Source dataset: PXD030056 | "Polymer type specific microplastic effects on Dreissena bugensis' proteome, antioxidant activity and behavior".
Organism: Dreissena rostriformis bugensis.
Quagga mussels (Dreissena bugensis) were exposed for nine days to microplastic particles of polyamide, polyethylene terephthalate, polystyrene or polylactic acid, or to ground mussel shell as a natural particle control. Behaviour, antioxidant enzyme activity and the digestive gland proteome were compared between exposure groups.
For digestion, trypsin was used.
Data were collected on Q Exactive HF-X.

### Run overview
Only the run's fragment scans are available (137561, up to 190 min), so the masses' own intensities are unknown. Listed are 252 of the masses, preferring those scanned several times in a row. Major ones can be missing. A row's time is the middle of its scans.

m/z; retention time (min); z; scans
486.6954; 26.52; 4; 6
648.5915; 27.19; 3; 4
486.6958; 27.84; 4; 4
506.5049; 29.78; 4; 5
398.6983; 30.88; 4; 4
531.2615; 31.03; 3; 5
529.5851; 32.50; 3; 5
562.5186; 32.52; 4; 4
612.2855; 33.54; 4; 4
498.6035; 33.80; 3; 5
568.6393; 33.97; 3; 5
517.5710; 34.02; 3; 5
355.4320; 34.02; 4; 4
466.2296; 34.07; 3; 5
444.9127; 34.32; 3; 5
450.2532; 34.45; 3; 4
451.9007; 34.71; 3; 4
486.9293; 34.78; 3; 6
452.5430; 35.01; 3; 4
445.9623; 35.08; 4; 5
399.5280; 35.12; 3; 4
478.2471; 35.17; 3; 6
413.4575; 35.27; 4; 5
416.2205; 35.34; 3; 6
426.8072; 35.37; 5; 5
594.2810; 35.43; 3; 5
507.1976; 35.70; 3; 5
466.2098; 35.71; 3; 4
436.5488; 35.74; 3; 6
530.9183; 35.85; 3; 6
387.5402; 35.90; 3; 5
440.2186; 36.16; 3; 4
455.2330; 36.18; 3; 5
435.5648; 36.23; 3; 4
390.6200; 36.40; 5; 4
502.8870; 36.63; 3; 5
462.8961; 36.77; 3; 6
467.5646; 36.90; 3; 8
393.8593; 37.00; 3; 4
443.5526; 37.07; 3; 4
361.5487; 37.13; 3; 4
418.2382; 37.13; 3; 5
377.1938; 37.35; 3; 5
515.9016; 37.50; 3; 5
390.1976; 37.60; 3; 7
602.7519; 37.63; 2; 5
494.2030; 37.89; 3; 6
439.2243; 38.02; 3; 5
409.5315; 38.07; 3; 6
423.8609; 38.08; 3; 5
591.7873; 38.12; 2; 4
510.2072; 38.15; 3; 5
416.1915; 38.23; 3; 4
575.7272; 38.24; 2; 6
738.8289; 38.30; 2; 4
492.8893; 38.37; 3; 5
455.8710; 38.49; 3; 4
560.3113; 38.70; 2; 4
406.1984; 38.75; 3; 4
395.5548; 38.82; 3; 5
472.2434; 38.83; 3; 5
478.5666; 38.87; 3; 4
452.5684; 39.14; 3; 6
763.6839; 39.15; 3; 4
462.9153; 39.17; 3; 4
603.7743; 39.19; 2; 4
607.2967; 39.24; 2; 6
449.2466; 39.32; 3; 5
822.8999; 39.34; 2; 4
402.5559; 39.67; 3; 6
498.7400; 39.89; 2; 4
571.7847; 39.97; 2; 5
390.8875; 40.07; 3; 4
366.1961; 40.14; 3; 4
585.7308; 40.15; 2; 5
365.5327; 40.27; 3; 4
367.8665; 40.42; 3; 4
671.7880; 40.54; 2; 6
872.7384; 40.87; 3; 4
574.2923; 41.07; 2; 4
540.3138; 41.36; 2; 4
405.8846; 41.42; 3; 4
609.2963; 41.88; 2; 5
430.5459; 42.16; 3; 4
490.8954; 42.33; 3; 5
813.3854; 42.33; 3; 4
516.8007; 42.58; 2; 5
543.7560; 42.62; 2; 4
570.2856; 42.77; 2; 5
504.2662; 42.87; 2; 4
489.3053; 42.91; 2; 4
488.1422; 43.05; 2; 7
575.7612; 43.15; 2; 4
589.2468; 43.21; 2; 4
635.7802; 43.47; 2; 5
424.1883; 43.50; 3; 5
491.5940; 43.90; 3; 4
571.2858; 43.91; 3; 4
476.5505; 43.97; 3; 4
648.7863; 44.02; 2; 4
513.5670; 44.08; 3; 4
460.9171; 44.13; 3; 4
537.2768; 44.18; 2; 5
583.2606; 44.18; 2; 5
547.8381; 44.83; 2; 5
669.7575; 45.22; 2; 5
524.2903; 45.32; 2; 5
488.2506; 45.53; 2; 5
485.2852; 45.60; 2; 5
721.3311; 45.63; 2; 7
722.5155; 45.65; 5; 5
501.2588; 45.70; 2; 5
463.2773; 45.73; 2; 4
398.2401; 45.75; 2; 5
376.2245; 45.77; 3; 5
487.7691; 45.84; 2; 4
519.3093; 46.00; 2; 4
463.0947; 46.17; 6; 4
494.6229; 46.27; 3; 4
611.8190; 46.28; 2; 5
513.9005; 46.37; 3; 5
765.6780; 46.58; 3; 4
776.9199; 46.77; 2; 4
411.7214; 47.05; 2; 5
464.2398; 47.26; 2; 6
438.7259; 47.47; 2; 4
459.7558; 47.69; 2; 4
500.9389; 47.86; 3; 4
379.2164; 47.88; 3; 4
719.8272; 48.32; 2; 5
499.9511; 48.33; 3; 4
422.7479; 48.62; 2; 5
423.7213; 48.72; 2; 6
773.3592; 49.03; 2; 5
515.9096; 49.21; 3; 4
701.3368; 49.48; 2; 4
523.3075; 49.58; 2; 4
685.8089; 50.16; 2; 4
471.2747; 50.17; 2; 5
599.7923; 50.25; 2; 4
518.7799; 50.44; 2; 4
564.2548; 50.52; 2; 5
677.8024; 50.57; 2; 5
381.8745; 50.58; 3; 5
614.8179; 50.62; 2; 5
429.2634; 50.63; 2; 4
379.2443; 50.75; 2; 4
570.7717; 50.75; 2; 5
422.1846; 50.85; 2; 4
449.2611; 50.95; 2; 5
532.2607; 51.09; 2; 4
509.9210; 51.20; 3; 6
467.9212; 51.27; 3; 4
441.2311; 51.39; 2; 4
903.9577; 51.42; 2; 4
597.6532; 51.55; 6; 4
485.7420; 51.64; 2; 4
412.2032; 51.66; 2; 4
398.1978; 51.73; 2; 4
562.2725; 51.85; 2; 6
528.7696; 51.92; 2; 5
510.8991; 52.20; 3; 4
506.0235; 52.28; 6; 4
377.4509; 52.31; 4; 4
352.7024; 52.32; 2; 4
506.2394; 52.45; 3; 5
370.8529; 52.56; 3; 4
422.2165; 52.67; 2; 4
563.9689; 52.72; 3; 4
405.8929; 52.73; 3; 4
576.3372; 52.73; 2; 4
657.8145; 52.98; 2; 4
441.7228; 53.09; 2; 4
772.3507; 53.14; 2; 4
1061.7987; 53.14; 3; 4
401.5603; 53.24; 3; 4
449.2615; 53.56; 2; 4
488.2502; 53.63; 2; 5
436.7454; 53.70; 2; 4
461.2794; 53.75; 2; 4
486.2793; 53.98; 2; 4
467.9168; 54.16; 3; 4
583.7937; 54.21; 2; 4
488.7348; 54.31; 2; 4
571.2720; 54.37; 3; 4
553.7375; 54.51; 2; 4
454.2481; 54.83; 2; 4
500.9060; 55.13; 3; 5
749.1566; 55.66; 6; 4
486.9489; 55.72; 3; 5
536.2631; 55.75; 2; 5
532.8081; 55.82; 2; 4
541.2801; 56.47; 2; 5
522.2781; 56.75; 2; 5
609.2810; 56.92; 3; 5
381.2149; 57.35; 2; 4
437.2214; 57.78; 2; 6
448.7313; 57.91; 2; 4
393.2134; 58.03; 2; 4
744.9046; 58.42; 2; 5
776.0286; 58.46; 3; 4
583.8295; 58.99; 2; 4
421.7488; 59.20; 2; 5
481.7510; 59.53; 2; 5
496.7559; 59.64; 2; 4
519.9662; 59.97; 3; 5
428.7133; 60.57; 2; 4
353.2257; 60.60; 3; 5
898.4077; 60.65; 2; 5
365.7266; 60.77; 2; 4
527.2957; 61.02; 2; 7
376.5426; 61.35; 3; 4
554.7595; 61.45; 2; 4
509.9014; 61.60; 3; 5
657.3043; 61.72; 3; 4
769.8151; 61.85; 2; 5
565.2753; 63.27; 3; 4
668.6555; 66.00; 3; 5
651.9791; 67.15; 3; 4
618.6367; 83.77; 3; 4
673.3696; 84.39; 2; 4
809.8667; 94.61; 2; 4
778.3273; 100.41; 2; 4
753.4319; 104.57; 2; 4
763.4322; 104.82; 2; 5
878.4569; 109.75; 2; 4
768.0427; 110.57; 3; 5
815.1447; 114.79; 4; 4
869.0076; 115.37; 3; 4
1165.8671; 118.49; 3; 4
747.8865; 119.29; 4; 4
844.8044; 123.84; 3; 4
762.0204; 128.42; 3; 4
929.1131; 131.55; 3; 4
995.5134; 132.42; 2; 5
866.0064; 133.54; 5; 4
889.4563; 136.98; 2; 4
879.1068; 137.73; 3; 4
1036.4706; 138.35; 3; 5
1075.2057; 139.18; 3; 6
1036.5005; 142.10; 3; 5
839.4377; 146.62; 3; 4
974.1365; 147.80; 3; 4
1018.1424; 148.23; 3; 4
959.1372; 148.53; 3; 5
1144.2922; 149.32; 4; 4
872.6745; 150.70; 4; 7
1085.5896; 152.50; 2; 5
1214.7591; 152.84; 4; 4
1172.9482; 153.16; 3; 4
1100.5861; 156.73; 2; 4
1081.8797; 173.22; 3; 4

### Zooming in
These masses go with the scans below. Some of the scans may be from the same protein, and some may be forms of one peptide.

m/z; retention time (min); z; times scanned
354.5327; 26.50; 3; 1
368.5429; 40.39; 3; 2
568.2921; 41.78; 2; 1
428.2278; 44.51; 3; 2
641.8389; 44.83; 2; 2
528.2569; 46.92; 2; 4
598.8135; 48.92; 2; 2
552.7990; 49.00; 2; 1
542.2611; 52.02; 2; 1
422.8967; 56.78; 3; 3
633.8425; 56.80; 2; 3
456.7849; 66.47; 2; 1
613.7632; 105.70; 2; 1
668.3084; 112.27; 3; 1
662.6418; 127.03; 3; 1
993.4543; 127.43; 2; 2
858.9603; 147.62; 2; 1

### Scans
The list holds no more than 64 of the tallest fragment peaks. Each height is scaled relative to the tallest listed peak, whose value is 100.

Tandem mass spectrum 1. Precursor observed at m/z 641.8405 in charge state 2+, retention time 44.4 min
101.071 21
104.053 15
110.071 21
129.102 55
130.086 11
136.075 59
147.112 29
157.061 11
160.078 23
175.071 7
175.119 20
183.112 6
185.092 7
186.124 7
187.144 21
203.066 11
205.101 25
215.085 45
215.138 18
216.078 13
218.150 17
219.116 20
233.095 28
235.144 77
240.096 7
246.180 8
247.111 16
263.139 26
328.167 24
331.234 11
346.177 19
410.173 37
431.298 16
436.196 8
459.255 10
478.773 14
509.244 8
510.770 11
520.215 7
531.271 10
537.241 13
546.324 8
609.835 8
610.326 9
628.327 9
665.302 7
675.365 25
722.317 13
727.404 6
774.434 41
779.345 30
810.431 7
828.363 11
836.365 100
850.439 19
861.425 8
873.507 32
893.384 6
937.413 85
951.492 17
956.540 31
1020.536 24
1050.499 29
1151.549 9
Assigned peaks:
y1 +K 147.112
y2 +V 246.180
y4 +GK 431.298
y5 +D 546.324
y6 +E 675.365
y7 +V 774.434
y8 +V 873.507
y9 +M(ox) 1020.536
y9^2 510.770
b2 +YV 263.139
b3 +M(ox) 410.173
b4 +V 509.244
y1-18 129.102
y1-17 130.086
y9-64 956.540
y9-64^2 478.773
b3-64 346.177
a2 235.144
precursor-64^2 609.835
Imm-M 104.053
Imm-Y 136.075
Matches: {"YVM(ox)VVEDGKVK": "99%"}
From: Peroxiredoxin-5 (DPMN_086553, A0A9D4KR41, Dreissena polymorpha)

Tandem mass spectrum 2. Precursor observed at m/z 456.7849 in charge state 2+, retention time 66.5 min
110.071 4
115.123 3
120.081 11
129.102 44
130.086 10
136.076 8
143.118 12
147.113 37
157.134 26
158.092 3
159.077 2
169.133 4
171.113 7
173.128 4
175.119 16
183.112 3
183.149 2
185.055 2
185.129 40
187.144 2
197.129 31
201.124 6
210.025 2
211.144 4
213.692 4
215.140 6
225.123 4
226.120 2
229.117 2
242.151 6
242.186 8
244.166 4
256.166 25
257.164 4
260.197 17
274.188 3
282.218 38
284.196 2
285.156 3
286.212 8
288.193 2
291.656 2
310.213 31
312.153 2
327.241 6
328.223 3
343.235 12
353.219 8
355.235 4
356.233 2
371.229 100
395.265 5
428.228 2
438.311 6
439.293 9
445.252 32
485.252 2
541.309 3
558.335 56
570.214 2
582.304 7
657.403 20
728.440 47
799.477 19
Assigned peaks:
y1 +R 175.119
y2 +V 274.188
y4 +GN 445.252
y5 +L 558.335
y6 +V 657.403
y7 +A 728.440
y8 +A 799.477
b2 +LA 185.129
b3 +A 256.166
b4 +V 355.235
y1-17 158.092
y2-17 257.164
y4-17 428.228
y5-17 541.309
a2 157.134
a4 327.241
internal AAV 242.151
internal AVL 284.196
internal LGN 285.156
Matches: {"LAAVLGNVR": "99%"}
From: Peroxiredoxin-5 (DPMN_086553, A0A9D4KR41, Dreissena polymorpha)

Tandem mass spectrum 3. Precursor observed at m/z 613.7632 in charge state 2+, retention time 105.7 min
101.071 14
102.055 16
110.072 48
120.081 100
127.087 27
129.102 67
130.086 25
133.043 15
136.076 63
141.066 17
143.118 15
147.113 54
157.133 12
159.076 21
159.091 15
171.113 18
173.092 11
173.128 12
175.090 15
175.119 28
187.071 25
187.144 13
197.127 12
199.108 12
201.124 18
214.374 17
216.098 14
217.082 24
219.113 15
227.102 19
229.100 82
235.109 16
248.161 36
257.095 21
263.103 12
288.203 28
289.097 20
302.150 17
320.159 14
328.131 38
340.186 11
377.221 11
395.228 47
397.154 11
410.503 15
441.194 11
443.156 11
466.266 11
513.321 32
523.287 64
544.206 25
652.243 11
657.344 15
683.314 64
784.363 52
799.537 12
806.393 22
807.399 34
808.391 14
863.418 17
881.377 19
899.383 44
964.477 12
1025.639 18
Assigned peaks:
y1 +K 147.113
y2 +T 248.161
y3 +F 395.228
y4 +A 466.266
y5 +G 523.287
y6 +C(cam) 683.314
y7 +T 784.363
y8 +D 899.383
b2 +C(pyrocam)L 257.095
b3 +A 328.131
b4 +D 443.156
b5 +T 544.206
y1-18 129.102
y1-17 130.086
y3-18 377.221
y8-18 881.377
y8-18^2 441.194
a2 229.100
internal AD-28 159.076
internal AD 187.071
internal DT 217.082
internal AF 219.113
internal C(cam)GA 289.097
internal AFT-18 302.150
internal AFT 320.159
Imm-F 120.081
Imm-C(cam) 133.043
Matches: {"C(pyrocam)LADTC(cam)GAFTK": "75%", "other": "25%"}
From: Peroxiredoxin-5 (DPMN_086553, A0A9D4KR41, Dreissena polymorpha), if the peptide is right

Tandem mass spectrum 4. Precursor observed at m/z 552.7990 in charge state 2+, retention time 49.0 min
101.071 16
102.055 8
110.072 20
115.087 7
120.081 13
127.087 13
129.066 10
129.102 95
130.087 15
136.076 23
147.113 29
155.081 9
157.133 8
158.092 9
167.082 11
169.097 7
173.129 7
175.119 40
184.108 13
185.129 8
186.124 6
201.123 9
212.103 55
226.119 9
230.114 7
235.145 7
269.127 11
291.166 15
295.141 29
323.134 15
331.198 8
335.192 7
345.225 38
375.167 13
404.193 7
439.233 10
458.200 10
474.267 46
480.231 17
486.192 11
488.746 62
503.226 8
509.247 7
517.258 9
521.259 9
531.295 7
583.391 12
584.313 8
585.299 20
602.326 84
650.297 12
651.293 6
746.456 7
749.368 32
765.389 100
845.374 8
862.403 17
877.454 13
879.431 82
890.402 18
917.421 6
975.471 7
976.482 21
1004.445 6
Assigned peaks:
y1 +K 147.113
y3 +ST 335.192
y5 +AD 521.259
y6 +E 650.297
y7 +V 749.368
y8 +K 877.454
y8^2 439.233
y1-18 129.102
y1-17 130.087
Imm-E 102.055
Matches: {"(carb)-AIKVEADSTK": "35%", "other": "65%"}
From: Peroxiredoxin-5 (DPMN_086553, A0A9D4KR41, Dreissena polymorpha), if the peptide is right

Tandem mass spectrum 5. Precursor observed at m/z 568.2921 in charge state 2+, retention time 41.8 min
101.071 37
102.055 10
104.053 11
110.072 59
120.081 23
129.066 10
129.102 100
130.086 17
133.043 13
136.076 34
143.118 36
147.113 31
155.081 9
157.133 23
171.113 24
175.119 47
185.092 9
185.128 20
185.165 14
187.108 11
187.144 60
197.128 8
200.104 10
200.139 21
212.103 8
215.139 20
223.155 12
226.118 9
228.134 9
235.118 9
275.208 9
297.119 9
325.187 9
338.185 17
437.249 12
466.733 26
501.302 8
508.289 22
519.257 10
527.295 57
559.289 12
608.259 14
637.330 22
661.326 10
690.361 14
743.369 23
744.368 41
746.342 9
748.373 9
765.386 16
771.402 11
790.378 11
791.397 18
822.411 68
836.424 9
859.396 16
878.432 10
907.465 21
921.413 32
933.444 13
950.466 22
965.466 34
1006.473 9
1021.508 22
Assigned peaks: no ion series assigned
Matches: unidentified

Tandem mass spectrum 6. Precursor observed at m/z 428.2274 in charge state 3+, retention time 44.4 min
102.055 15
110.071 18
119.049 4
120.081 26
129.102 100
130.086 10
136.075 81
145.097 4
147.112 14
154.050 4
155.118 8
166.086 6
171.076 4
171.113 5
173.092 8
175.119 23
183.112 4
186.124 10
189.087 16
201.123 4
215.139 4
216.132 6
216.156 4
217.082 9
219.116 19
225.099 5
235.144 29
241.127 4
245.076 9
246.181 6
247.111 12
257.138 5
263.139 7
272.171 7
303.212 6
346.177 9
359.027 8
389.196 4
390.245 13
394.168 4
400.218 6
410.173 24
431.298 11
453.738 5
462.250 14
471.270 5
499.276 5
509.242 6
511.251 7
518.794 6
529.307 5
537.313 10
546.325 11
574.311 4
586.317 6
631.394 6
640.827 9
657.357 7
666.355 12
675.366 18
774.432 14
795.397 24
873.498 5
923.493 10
Same neutral mass as scan 1, in a different charge state and at about the same time. Recurring here: that scan's b4, y1, y2, y4, y5, y6, y7 and y8.
Assigned peaks:
y1 +K 147.112
y2 +V 246.181
y4 +GK 431.298
y5 +D 546.325
y6 +E 675.366
y7 +V 774.432
y8 +V 873.498
b2 +YV 263.139
b3 +M(ox) 410.173
b4 +V 509.242
y1-18 129.102
y1-17 130.086
y6-18 657.357
b3-64 346.177
a2 235.144
internal DGKV 400.218
Imm-E 102.055
Imm-Y 136.075
Matches: {"YVM(ox)VVEDGKVK": "99%"}
From: Peroxiredoxin-5 (DPMN_086553, A0A9D4KR41, Dreissena polymorpha)

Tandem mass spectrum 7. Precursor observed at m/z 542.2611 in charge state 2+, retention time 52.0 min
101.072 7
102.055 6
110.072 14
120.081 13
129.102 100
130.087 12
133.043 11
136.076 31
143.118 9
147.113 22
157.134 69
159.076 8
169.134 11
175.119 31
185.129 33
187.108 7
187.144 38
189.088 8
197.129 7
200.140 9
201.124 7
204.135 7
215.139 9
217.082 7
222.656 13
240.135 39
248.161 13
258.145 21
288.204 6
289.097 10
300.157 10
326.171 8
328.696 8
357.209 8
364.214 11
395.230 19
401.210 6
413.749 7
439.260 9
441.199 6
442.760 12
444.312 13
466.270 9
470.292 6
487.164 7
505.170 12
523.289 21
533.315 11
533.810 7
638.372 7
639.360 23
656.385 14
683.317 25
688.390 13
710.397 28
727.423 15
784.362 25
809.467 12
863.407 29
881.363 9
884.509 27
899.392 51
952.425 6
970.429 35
Assigned peaks:
y1 +K 147.113
y2 +T 248.161
y3 +F 395.230
y4 +A 466.270
y5 +G 523.289
y6 +C(cam) 683.317
y7 +T 784.362
y8 +D 899.392
y9 +A 970.429
b2 +LA 185.129
b3 +D 300.157
b4 +T 401.210
y1-18 129.102
y1-17 130.087
y8-18^2 441.199
y9-18 952.425
a2 157.134
internal C(cam)GA 289.097
Imm-F 120.081
Imm-C(cam) 133.043
Matches: {"LADTC(cam)GAFTK": "99%"}
From: Peroxiredoxin-5 (DPMN_086553, A0A9D4KR41, Dreissena polymorpha)

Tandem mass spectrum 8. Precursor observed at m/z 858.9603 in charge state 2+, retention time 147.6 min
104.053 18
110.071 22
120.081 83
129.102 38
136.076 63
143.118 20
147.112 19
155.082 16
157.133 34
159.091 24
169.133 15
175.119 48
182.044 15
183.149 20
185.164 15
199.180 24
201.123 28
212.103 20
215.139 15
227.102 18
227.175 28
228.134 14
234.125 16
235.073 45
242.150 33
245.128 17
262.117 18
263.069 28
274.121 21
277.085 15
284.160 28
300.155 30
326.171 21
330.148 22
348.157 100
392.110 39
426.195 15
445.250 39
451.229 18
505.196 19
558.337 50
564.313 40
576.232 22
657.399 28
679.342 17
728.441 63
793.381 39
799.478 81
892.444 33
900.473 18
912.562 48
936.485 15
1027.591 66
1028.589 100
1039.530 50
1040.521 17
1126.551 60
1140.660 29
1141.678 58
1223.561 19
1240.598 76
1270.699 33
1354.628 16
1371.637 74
Assigned peaks:
y1 +R 175.119
y4 +GNV 445.250
y5 +L 558.337
y6 +V 657.399
y7 +A 728.441
y8 +A 799.478
y9 +L 912.562
y10 +D 1027.591
y11 +L 1140.660
a2 157.133
internal AAV 242.150
internal DLA 300.155
Imm-M 104.053
y10 13C 1028.589
Matches: {"AIEMELDLAAVLGNVR at M+3": "90%"}
From: Peroxiredoxin-5 (DPMN_086553, A0A9D4KR41, Dreissena polymorpha)

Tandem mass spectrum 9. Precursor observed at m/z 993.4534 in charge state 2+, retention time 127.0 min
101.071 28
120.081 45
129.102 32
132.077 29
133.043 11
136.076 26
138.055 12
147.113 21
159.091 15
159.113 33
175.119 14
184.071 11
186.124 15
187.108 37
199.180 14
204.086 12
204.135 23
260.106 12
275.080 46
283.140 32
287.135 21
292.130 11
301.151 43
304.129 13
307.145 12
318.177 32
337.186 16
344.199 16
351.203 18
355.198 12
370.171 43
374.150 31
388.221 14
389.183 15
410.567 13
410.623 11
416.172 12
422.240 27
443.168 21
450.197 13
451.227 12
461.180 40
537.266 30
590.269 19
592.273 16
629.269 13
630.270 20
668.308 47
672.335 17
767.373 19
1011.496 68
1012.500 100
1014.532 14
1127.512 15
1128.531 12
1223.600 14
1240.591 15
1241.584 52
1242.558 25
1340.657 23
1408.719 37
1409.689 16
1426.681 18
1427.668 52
Assigned peaks:
y1 +K 147.113
y2 +G 204.135
y3 +F 351.203
y4 +A 422.240
y5 +D 537.266
y6 +M 668.308
y7 +V 767.373
y9 +PF 1011.496
y13 1426.681
b2 +SV 187.108
b3 +N 301.151
b4 +C(cam) 461.180
y1-18 129.102
y2-18 186.124
b3-18 283.140
b4-18 443.168
b6-18 629.269
a2 159.113
internal PFV 344.199
internal VNC(cam) 374.150
internal PFVMD 590.269
Imm-F 120.081
Imm-C(cam) 133.043
Matches: {"SVNC(cam)VSVNDPFVMDAFGK": "99%"}
From: Peroxiredoxin-5 (DPMN_086553, A0A9D4KR41, Dreissena polymorpha)

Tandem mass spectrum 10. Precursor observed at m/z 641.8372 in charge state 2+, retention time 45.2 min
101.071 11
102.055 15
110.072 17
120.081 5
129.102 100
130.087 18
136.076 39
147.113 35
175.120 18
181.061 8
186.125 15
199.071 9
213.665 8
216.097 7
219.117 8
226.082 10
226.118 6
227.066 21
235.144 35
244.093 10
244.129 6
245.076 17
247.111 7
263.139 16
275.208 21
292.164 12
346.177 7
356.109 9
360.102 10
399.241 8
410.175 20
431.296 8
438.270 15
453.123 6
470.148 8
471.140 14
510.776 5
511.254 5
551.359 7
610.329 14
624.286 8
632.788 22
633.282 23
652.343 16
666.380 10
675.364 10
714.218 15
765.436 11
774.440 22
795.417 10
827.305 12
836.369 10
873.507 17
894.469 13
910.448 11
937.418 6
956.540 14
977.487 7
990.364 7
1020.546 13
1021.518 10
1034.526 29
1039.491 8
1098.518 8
Same neutral mass as scan 6, at another charge. Shared peaks include that scan's b2, b3, y1, y4, y6, y7 and y8.
Assigned peaks:
y1 +K 147.113
y4 +GKV 431.296
y6 +ED 675.364
y7 +V 774.440
y8 +V 873.507
y9 +M(ox) 1020.546
y9^2 510.776
b2 +YV 263.139
b3 +M(ox) 410.175
y1-18 129.102
y1-17 130.087
y9-64 956.540
b3-64 346.177
a2 235.144
Imm-E 102.055
Imm-Y 136.076
Matches: {"YVM(ox)VVEDGKVK": "98%"}
From: Peroxiredoxin-5 (DPMN_086553, A0A9D4KR41, Dreissena polymorpha)

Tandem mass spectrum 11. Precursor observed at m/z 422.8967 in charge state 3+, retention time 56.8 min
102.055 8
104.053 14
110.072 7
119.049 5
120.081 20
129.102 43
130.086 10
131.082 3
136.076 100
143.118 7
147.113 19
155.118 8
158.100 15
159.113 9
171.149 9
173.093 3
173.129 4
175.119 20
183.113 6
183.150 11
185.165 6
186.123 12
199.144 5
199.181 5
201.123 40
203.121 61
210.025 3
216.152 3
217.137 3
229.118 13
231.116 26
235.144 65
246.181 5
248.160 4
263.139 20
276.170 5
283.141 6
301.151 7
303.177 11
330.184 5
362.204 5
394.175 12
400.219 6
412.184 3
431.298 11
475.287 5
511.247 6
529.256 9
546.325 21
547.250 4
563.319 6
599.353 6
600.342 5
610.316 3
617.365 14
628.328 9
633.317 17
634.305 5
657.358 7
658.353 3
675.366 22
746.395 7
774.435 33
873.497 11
Against scan 10, this peptide measures about 15.99 Da lighter. Recurring here: scan 10's b2, y1, y4, y6, y7 and y8. Moved by the same mass: scan 10's b3 to 394.175.
Assigned peaks:
y1 +K 147.113
y2 +V 246.181
y4 +GK 431.298
y4^2 216.152
y5 +D 546.325
y6 +E 675.366
y7 +V 774.435
y8 +V 873.497
b2 +YV 263.139
b3 +M 394.175
y1-18 129.102
y1-17 130.086
y6-18 657.358
a2 235.144
internal VV-28 171.149
internal GK 186.123
internal VV 199.144
internal VE-28 201.123
internal VM-28 203.121
internal VE 229.118
internal VM 231.116
internal DGK 301.151
internal VMV 330.184
internal DGKV 400.219
Imm-E 102.055
Imm-M 104.053
Imm-Y 136.076
Matches: {"YVMVVEDGKVK": "99%"}
From: Peroxiredoxin-5 (DPMN_086553, A0A9D4KR41, Dreissena polymorpha)

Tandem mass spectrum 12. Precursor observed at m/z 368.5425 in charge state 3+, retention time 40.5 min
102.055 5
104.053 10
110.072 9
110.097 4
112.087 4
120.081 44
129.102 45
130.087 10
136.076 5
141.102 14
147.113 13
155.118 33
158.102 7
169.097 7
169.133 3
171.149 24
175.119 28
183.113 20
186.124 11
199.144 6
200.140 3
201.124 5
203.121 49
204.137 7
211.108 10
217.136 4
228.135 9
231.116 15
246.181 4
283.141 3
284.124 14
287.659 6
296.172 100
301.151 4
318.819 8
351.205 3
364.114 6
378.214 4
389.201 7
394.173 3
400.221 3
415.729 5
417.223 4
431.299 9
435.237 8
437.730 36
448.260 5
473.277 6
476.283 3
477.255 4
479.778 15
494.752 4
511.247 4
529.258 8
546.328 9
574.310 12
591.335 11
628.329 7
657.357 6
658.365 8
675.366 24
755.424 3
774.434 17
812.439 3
Compared with scan 11, the neutral mass is about 163.06 Da lighter. The peaks in common include that scan's y1, y2, y4, y5, y6 and y7. Shifted by that mass: scan 11's b3 to 231.116 (b2 here).
Assigned peaks:
y1 +K 147.113
y2 +V 246.181
y4 +GK 431.299
y5 +D 546.328
y6 +E 675.366
y7 +V 774.434
b2 +VM 231.116
y1-18 129.102
y1-17 130.087
y6-18 657.357
a2 203.121
internal DGK 301.151
internal DGKV 400.221
Imm-E 102.055
Imm-M 104.053
Matches: {"VMVVEDGKVK": "99%"}
From: Peroxiredoxin-5 (DPMN_086553, A0A9D4KR41, Dreissena polymorpha)

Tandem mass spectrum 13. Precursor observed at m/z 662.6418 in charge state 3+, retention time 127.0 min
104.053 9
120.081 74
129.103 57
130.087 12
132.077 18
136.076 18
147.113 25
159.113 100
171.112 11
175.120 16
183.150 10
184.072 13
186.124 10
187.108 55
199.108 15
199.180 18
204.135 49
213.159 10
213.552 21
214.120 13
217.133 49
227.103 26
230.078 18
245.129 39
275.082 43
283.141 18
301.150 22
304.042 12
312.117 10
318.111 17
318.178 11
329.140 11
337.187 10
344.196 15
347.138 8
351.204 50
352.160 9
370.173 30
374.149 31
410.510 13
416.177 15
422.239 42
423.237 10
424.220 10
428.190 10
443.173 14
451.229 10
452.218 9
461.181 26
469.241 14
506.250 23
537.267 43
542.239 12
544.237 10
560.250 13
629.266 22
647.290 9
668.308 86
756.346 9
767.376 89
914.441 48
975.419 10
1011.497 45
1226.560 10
The same neutral mass as scan 9, in a different charge state and at about the same time. Recurring here: that scan's y1, y2, y3, y4, y5, y6, y7 and y9.
Assigned peaks:
y1 +K 147.113
y2 +G 204.135
y3 +F 351.204
y4 +A 422.239
y5 +D 537.267
y6 +M 668.308
y7 +V 767.376
y8 +F 914.441
y9 +P 1011.497
y9^2 506.250
b2 +SV 187.108
b3 +N 301.150
b4 +C(cam) 461.181
b5 +V 560.250
b9 975.419
y1-18 129.103
y1-17 130.087
y2-18 186.124
b3-18 283.141
b4-18 443.173
b5-18 542.239
b6-18 629.266
a2 159.113
internal VN 214.120
internal PF-28 217.133
internal ND 230.078
internal PF 245.129
internal NC(cam) 275.082
internal MDA 318.111
internal PFV 344.196
internal C(cam)VS 347.138
internal VNC(cam) 374.149
internal SVND 416.177
Imm-M 104.053
Imm-F 120.081
Matches: {"SVNC(cam)VSVNDPFVMDAFGK": "99%"}
From: Peroxiredoxin-5 (DPMN_086553, A0A9D4KR41, Dreissena polymorpha)

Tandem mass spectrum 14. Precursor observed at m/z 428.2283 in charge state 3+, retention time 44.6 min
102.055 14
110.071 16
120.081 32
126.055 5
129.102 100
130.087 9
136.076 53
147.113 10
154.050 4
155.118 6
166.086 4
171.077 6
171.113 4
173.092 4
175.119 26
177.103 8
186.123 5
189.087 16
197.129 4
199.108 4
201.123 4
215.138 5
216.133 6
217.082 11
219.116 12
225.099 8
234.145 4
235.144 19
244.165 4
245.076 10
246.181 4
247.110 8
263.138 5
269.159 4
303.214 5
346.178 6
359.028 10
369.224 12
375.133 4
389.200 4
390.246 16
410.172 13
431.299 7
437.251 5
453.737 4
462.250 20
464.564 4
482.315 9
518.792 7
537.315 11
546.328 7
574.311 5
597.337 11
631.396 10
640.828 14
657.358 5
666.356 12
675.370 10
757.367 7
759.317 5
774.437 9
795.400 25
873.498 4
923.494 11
Same precursor as scan 6 and at about the same time. Shared peaks include that scan's b3, y1, y2, y4, y5, y6, y7 and y8.
Assigned peaks:
y1 +K 147.113
y2 +V 246.181
y4 +GK 431.299
y5 +D 546.328
y6 +E 675.370
y7 +V 774.437
y8 +V 873.498
y8^2 437.251
b2 +YV 263.138
b3 +M(ox) 410.172
y1-18 129.102
y1-17 130.087
y6-18 657.358
b3-64 346.178
a2 235.144
Imm-E 102.055
Imm-Y 136.076
Matches: {"YVM(ox)VVEDGKVK": "99%"}
From: Peroxiredoxin-5 (DPMN_086553, A0A9D4KR41, Dreissena polymorpha)

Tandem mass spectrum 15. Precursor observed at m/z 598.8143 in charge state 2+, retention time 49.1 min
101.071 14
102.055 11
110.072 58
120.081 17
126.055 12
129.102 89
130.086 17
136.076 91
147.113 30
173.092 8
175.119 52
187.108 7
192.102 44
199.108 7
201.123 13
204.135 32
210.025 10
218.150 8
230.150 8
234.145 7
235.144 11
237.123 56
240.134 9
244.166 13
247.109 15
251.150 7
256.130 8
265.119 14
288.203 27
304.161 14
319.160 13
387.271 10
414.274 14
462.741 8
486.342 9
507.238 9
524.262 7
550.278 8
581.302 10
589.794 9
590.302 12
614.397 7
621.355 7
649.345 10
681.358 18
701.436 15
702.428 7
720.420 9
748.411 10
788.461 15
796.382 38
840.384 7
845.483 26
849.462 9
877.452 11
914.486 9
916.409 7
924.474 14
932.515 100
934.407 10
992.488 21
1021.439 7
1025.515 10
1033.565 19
Assigned peaks:
y1 +K 147.113
y2 +G 204.135
y3 +D 319.160
b4 550.278
b5 +V 649.345
b6 +V 748.411
b7 +E 877.452
b8 +D 992.488
y1-18 129.102
y1-17 130.086
y2-17 187.108
a5 621.355
a6 720.420
a7 849.462
precursor-17^2 589.794
Imm-E 102.055
Imm-Y 136.076
Matches: {"RYVMVVEDGK at M+1": "99%"}
From: Peroxiredoxin-5 (DPMN_086553, A0A9D4KR41, Dreissena polymorpha)

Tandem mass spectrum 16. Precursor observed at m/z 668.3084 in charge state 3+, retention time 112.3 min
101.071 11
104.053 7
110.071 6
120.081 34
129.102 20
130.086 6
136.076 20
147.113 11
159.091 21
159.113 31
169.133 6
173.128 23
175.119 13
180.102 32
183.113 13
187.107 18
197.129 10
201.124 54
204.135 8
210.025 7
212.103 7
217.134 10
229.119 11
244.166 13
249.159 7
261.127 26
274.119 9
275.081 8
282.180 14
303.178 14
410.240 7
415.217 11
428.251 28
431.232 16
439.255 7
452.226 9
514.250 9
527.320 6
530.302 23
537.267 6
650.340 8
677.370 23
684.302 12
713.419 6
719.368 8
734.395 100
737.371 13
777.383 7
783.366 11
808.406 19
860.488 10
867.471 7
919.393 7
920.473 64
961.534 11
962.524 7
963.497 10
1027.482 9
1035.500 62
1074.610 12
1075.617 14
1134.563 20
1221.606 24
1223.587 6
Assigned peaks:
y1 +K 147.113
y2 +G 204.135
y5 +DAF 537.267
y6 +M(ox) 684.302
y7 +V 783.366
y9 +PF 1027.482
y9^2 514.250
b2 +SV 187.107
y1-18 129.102
y1-17 130.086
y7-64 719.368
y9-64 963.497
a2 159.113
Imm-M 104.053
Imm-F 120.081
Matches: {"SVNC(cam)VSVNDPFVM(ox)DAFGK at M+1": "90%"}
From: Peroxiredoxin-5 (DPMN_086553, A0A9D4KR41, Dreissena polymorpha)

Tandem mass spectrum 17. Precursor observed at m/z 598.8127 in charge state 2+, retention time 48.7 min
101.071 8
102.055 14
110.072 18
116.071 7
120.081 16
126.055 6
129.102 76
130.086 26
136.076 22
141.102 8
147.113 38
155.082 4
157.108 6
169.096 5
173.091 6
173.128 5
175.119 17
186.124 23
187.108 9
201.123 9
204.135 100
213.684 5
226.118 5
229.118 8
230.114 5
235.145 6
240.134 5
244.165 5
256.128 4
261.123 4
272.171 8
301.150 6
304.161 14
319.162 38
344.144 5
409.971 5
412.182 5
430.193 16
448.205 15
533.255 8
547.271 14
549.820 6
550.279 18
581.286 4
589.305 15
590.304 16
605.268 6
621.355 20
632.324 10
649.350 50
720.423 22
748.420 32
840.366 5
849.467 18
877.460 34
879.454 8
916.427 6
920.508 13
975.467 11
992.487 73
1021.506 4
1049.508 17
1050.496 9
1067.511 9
Assigned peaks:
y1 +K 147.113
y2 +G 204.135
y3 +D 319.162
y4 +E 448.205
y5 +V 547.271
b4 550.279
b5 +V 649.350
b6 +V 748.420
b7 +E 877.460
b8 +D 992.487
b9 +G 1049.508
y1-18 129.102
y1-17 130.086
y2-18 186.124
y2-17 187.108
y3-18 301.150
y4-18 430.193
y9-18 1021.506
b4-17 533.255
b5-17 632.324
b8-17 975.467
a5 621.355
a6 720.423
a7 849.467
precursor-18^2 589.305
internal VE-28 201.123
internal VE 229.118
internal VED 344.144
Imm-E 102.055
Imm-Y 136.076
Matches: {"RYVMVVEDGK at M+1": "99%"}
From: Peroxiredoxin-5 (DPMN_086553, A0A9D4KR41, Dreissena polymorpha)

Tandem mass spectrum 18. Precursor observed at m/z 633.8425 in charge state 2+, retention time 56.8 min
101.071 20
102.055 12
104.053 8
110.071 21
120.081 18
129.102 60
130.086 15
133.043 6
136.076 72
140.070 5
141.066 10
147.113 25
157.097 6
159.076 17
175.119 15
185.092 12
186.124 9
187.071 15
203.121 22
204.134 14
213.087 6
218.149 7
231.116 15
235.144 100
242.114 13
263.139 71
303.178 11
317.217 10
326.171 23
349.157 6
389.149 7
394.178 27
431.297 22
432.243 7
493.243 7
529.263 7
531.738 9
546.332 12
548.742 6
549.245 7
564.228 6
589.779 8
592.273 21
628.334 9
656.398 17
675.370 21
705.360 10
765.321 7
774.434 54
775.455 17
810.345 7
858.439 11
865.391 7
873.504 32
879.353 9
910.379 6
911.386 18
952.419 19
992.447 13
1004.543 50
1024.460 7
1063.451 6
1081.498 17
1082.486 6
Same neutral mass as scan 11, in a different charge state and at about the same time. The peaks in common include that scan's b2, b3, y1, y4, y6, y7 and y8.
Assigned peaks:
y1 +K 147.113
y4 +GKV 431.297
y6 +ED 675.370
y7 +V 774.434
y8 +V 873.504
y9 +M 1004.543
b2 +YV 263.139
b3 +M 394.178
b4 +V 493.243
y1-18 129.102
y1-17 130.086
a2 235.144
internal GK 186.124
internal VM-28 203.121
internal VM 231.116
Imm-E 102.055
Imm-M 104.053
Imm-Y 136.076
Matches: {"YVMVVEDGKVK": "99%"}
From: Peroxiredoxin-5 (DPMN_086553, A0A9D4KR41, Dreissena polymorpha)

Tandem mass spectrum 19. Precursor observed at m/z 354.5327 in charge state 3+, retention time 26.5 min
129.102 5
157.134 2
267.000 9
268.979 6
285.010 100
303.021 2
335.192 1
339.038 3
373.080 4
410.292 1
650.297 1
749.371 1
Assigned peaks:
y3 +STK 335.192
y6 +EAD 650.297
y7 +V 749.371
y1-18 129.102
a2 157.134
Matches: {"AIKVEADSTK": "90%"}
From: Peroxiredoxin-5 (DPMN_086553, A0A9D4KR41, Dreissena polymorpha)

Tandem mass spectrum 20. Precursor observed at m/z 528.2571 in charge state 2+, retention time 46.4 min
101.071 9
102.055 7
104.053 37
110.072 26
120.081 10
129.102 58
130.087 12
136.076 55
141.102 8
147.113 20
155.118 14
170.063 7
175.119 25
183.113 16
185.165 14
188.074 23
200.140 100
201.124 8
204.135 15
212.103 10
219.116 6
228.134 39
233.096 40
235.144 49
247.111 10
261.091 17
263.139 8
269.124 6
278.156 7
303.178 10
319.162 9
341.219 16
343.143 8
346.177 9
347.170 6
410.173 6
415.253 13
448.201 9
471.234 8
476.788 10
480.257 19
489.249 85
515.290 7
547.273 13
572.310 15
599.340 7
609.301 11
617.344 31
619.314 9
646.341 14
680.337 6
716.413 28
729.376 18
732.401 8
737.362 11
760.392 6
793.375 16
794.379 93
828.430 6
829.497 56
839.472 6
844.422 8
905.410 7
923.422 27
Against scan 10, this peptide measures about 227.16 Da lighter. The peaks in common include that scan's b2, b3 and y1. Shifted by that mass: scan 10's y4 to 204.135 (y2 here), y6 to 448.201 (y4 here), y7 to 547.273 (y5 here), y8 to 646.341 (y6 here), y9 to 793.375 (y7 here).
Assigned peaks:
y1 +K 147.113
y2 +G 204.135
y3 +D 319.162
y4 +E 448.201
y5 +V 547.273
y6 +V 646.341
y7 +M(ox) 793.375
b2 +YV 263.139
b3 +M(ox) 410.173
b6 +VVE 737.362
y1-18 129.102
y1-17 130.087
y7-64 729.376
b3-64 346.177
a2 235.144
Imm-E 102.055
Imm-M 104.053
Imm-Y 136.076
Matches: {"YVM(ox)VVEDGK": "99%"}
From: Peroxiredoxin-5 (DPMN_086553, A0A9D4KR41, Dreissena polymorpha)

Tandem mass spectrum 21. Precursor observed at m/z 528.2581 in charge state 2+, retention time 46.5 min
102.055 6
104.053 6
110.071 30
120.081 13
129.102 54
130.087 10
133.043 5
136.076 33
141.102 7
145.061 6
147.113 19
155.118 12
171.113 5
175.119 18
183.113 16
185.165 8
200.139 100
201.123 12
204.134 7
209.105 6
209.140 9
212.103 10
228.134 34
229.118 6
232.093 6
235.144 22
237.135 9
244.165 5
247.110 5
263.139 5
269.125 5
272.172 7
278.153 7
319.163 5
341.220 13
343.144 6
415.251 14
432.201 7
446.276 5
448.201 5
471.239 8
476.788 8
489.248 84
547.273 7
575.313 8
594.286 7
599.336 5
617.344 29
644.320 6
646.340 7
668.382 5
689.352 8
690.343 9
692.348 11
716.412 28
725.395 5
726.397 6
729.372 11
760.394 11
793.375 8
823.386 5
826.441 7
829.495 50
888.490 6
The same precursor as scan 20 and at about the same time. Shared peaks include that scan's b2, y1, y2, y3, y4, y5, y6 and y7.
Assigned peaks:
y1 +K 147.113
y2 +G 204.134
y3 +D 319.163
y4 +E 448.201
y5 +V 547.273
y6 +V 646.340
y7 +M(ox) 793.375
b2 +YV 263.139
y1-18 129.102
y1-17 130.087
y7-64 729.372
a2 235.144
Imm-E 102.055
Imm-M 104.053
Imm-Y 136.076
Matches: {"YVM(ox)VVEDGK": "99%"}
From: Peroxiredoxin-5 (DPMN_086553, A0A9D4KR41, Dreissena polymorpha)

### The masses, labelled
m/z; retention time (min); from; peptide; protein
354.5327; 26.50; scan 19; AIKVEADSTK; Peroxiredoxin-5 (A0A9D4KR41)
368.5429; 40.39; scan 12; VMVVEDGKVK; Peroxiredoxin-5 (A0A9D4KR41)
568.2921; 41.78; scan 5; no label; -
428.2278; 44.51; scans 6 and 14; YVM(ox)VVEDGKVK; Peroxiredoxin-5 (A0A9D4KR41)
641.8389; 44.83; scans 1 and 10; YVM(ox)VVEDGKVK; Peroxiredoxin-5 (A0A9D4KR41)
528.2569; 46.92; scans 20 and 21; YVM(ox)VVEDGK; Peroxiredoxin-5 (A0A9D4KR41)
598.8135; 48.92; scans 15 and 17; RYVMVVEDGK at M+1; Peroxiredoxin-5 (A0A9D4KR41)
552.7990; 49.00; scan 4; (carb)-AIKVEADSTK (only a guess); Peroxiredoxin-5 (A0A9D4KR41), if the peptide is right
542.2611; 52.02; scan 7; LADTC(cam)GAFTK; Peroxiredoxin-5 (A0A9D4KR41)
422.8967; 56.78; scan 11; YVMVVEDGKVK; Peroxiredoxin-5 (A0A9D4KR41)
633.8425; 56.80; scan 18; YVMVVEDGKVK; Peroxiredoxin-5 (A0A9D4KR41)
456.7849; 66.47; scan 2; LAAVLGNVR; Peroxiredoxin-5 (A0A9D4KR41)
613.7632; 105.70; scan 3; C(pyrocam)LADTC(cam)GAFTK (uncertain); Peroxiredoxin-5 (A0A9D4KR41), if the peptide is right
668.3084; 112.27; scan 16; SVNC(cam)VSVNDPFVM(ox)DAFGK at M+1; Peroxiredoxin-5 (A0A9D4KR41)
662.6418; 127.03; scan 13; SVNC(cam)VSVNDPFVMDAFGK; Peroxiredoxin-5 (A0A9D4KR41)
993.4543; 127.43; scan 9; SVNC(cam)VSVNDPFVMDAFGK; Peroxiredoxin-5 (A0A9D4KR41)
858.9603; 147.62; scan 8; AIEMELDLAAVLGNVR at M+3; Peroxiredoxin-5 (A0A9D4KR41)

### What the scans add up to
- Scans 1, 2, 6, 7, 8, 9, 10, 11, 12, 13, 14, 15, 16, 17, 18, 19, 20 and 21: 9 peptides of Peroxiredoxin-5 (DPMN_086553, A0A9D4KR41, Dreissena polymorpha). These scans cover residues 100-117, 128-153 and 156-177 of its 190 residues. Scans 3 and 4 may belong here too.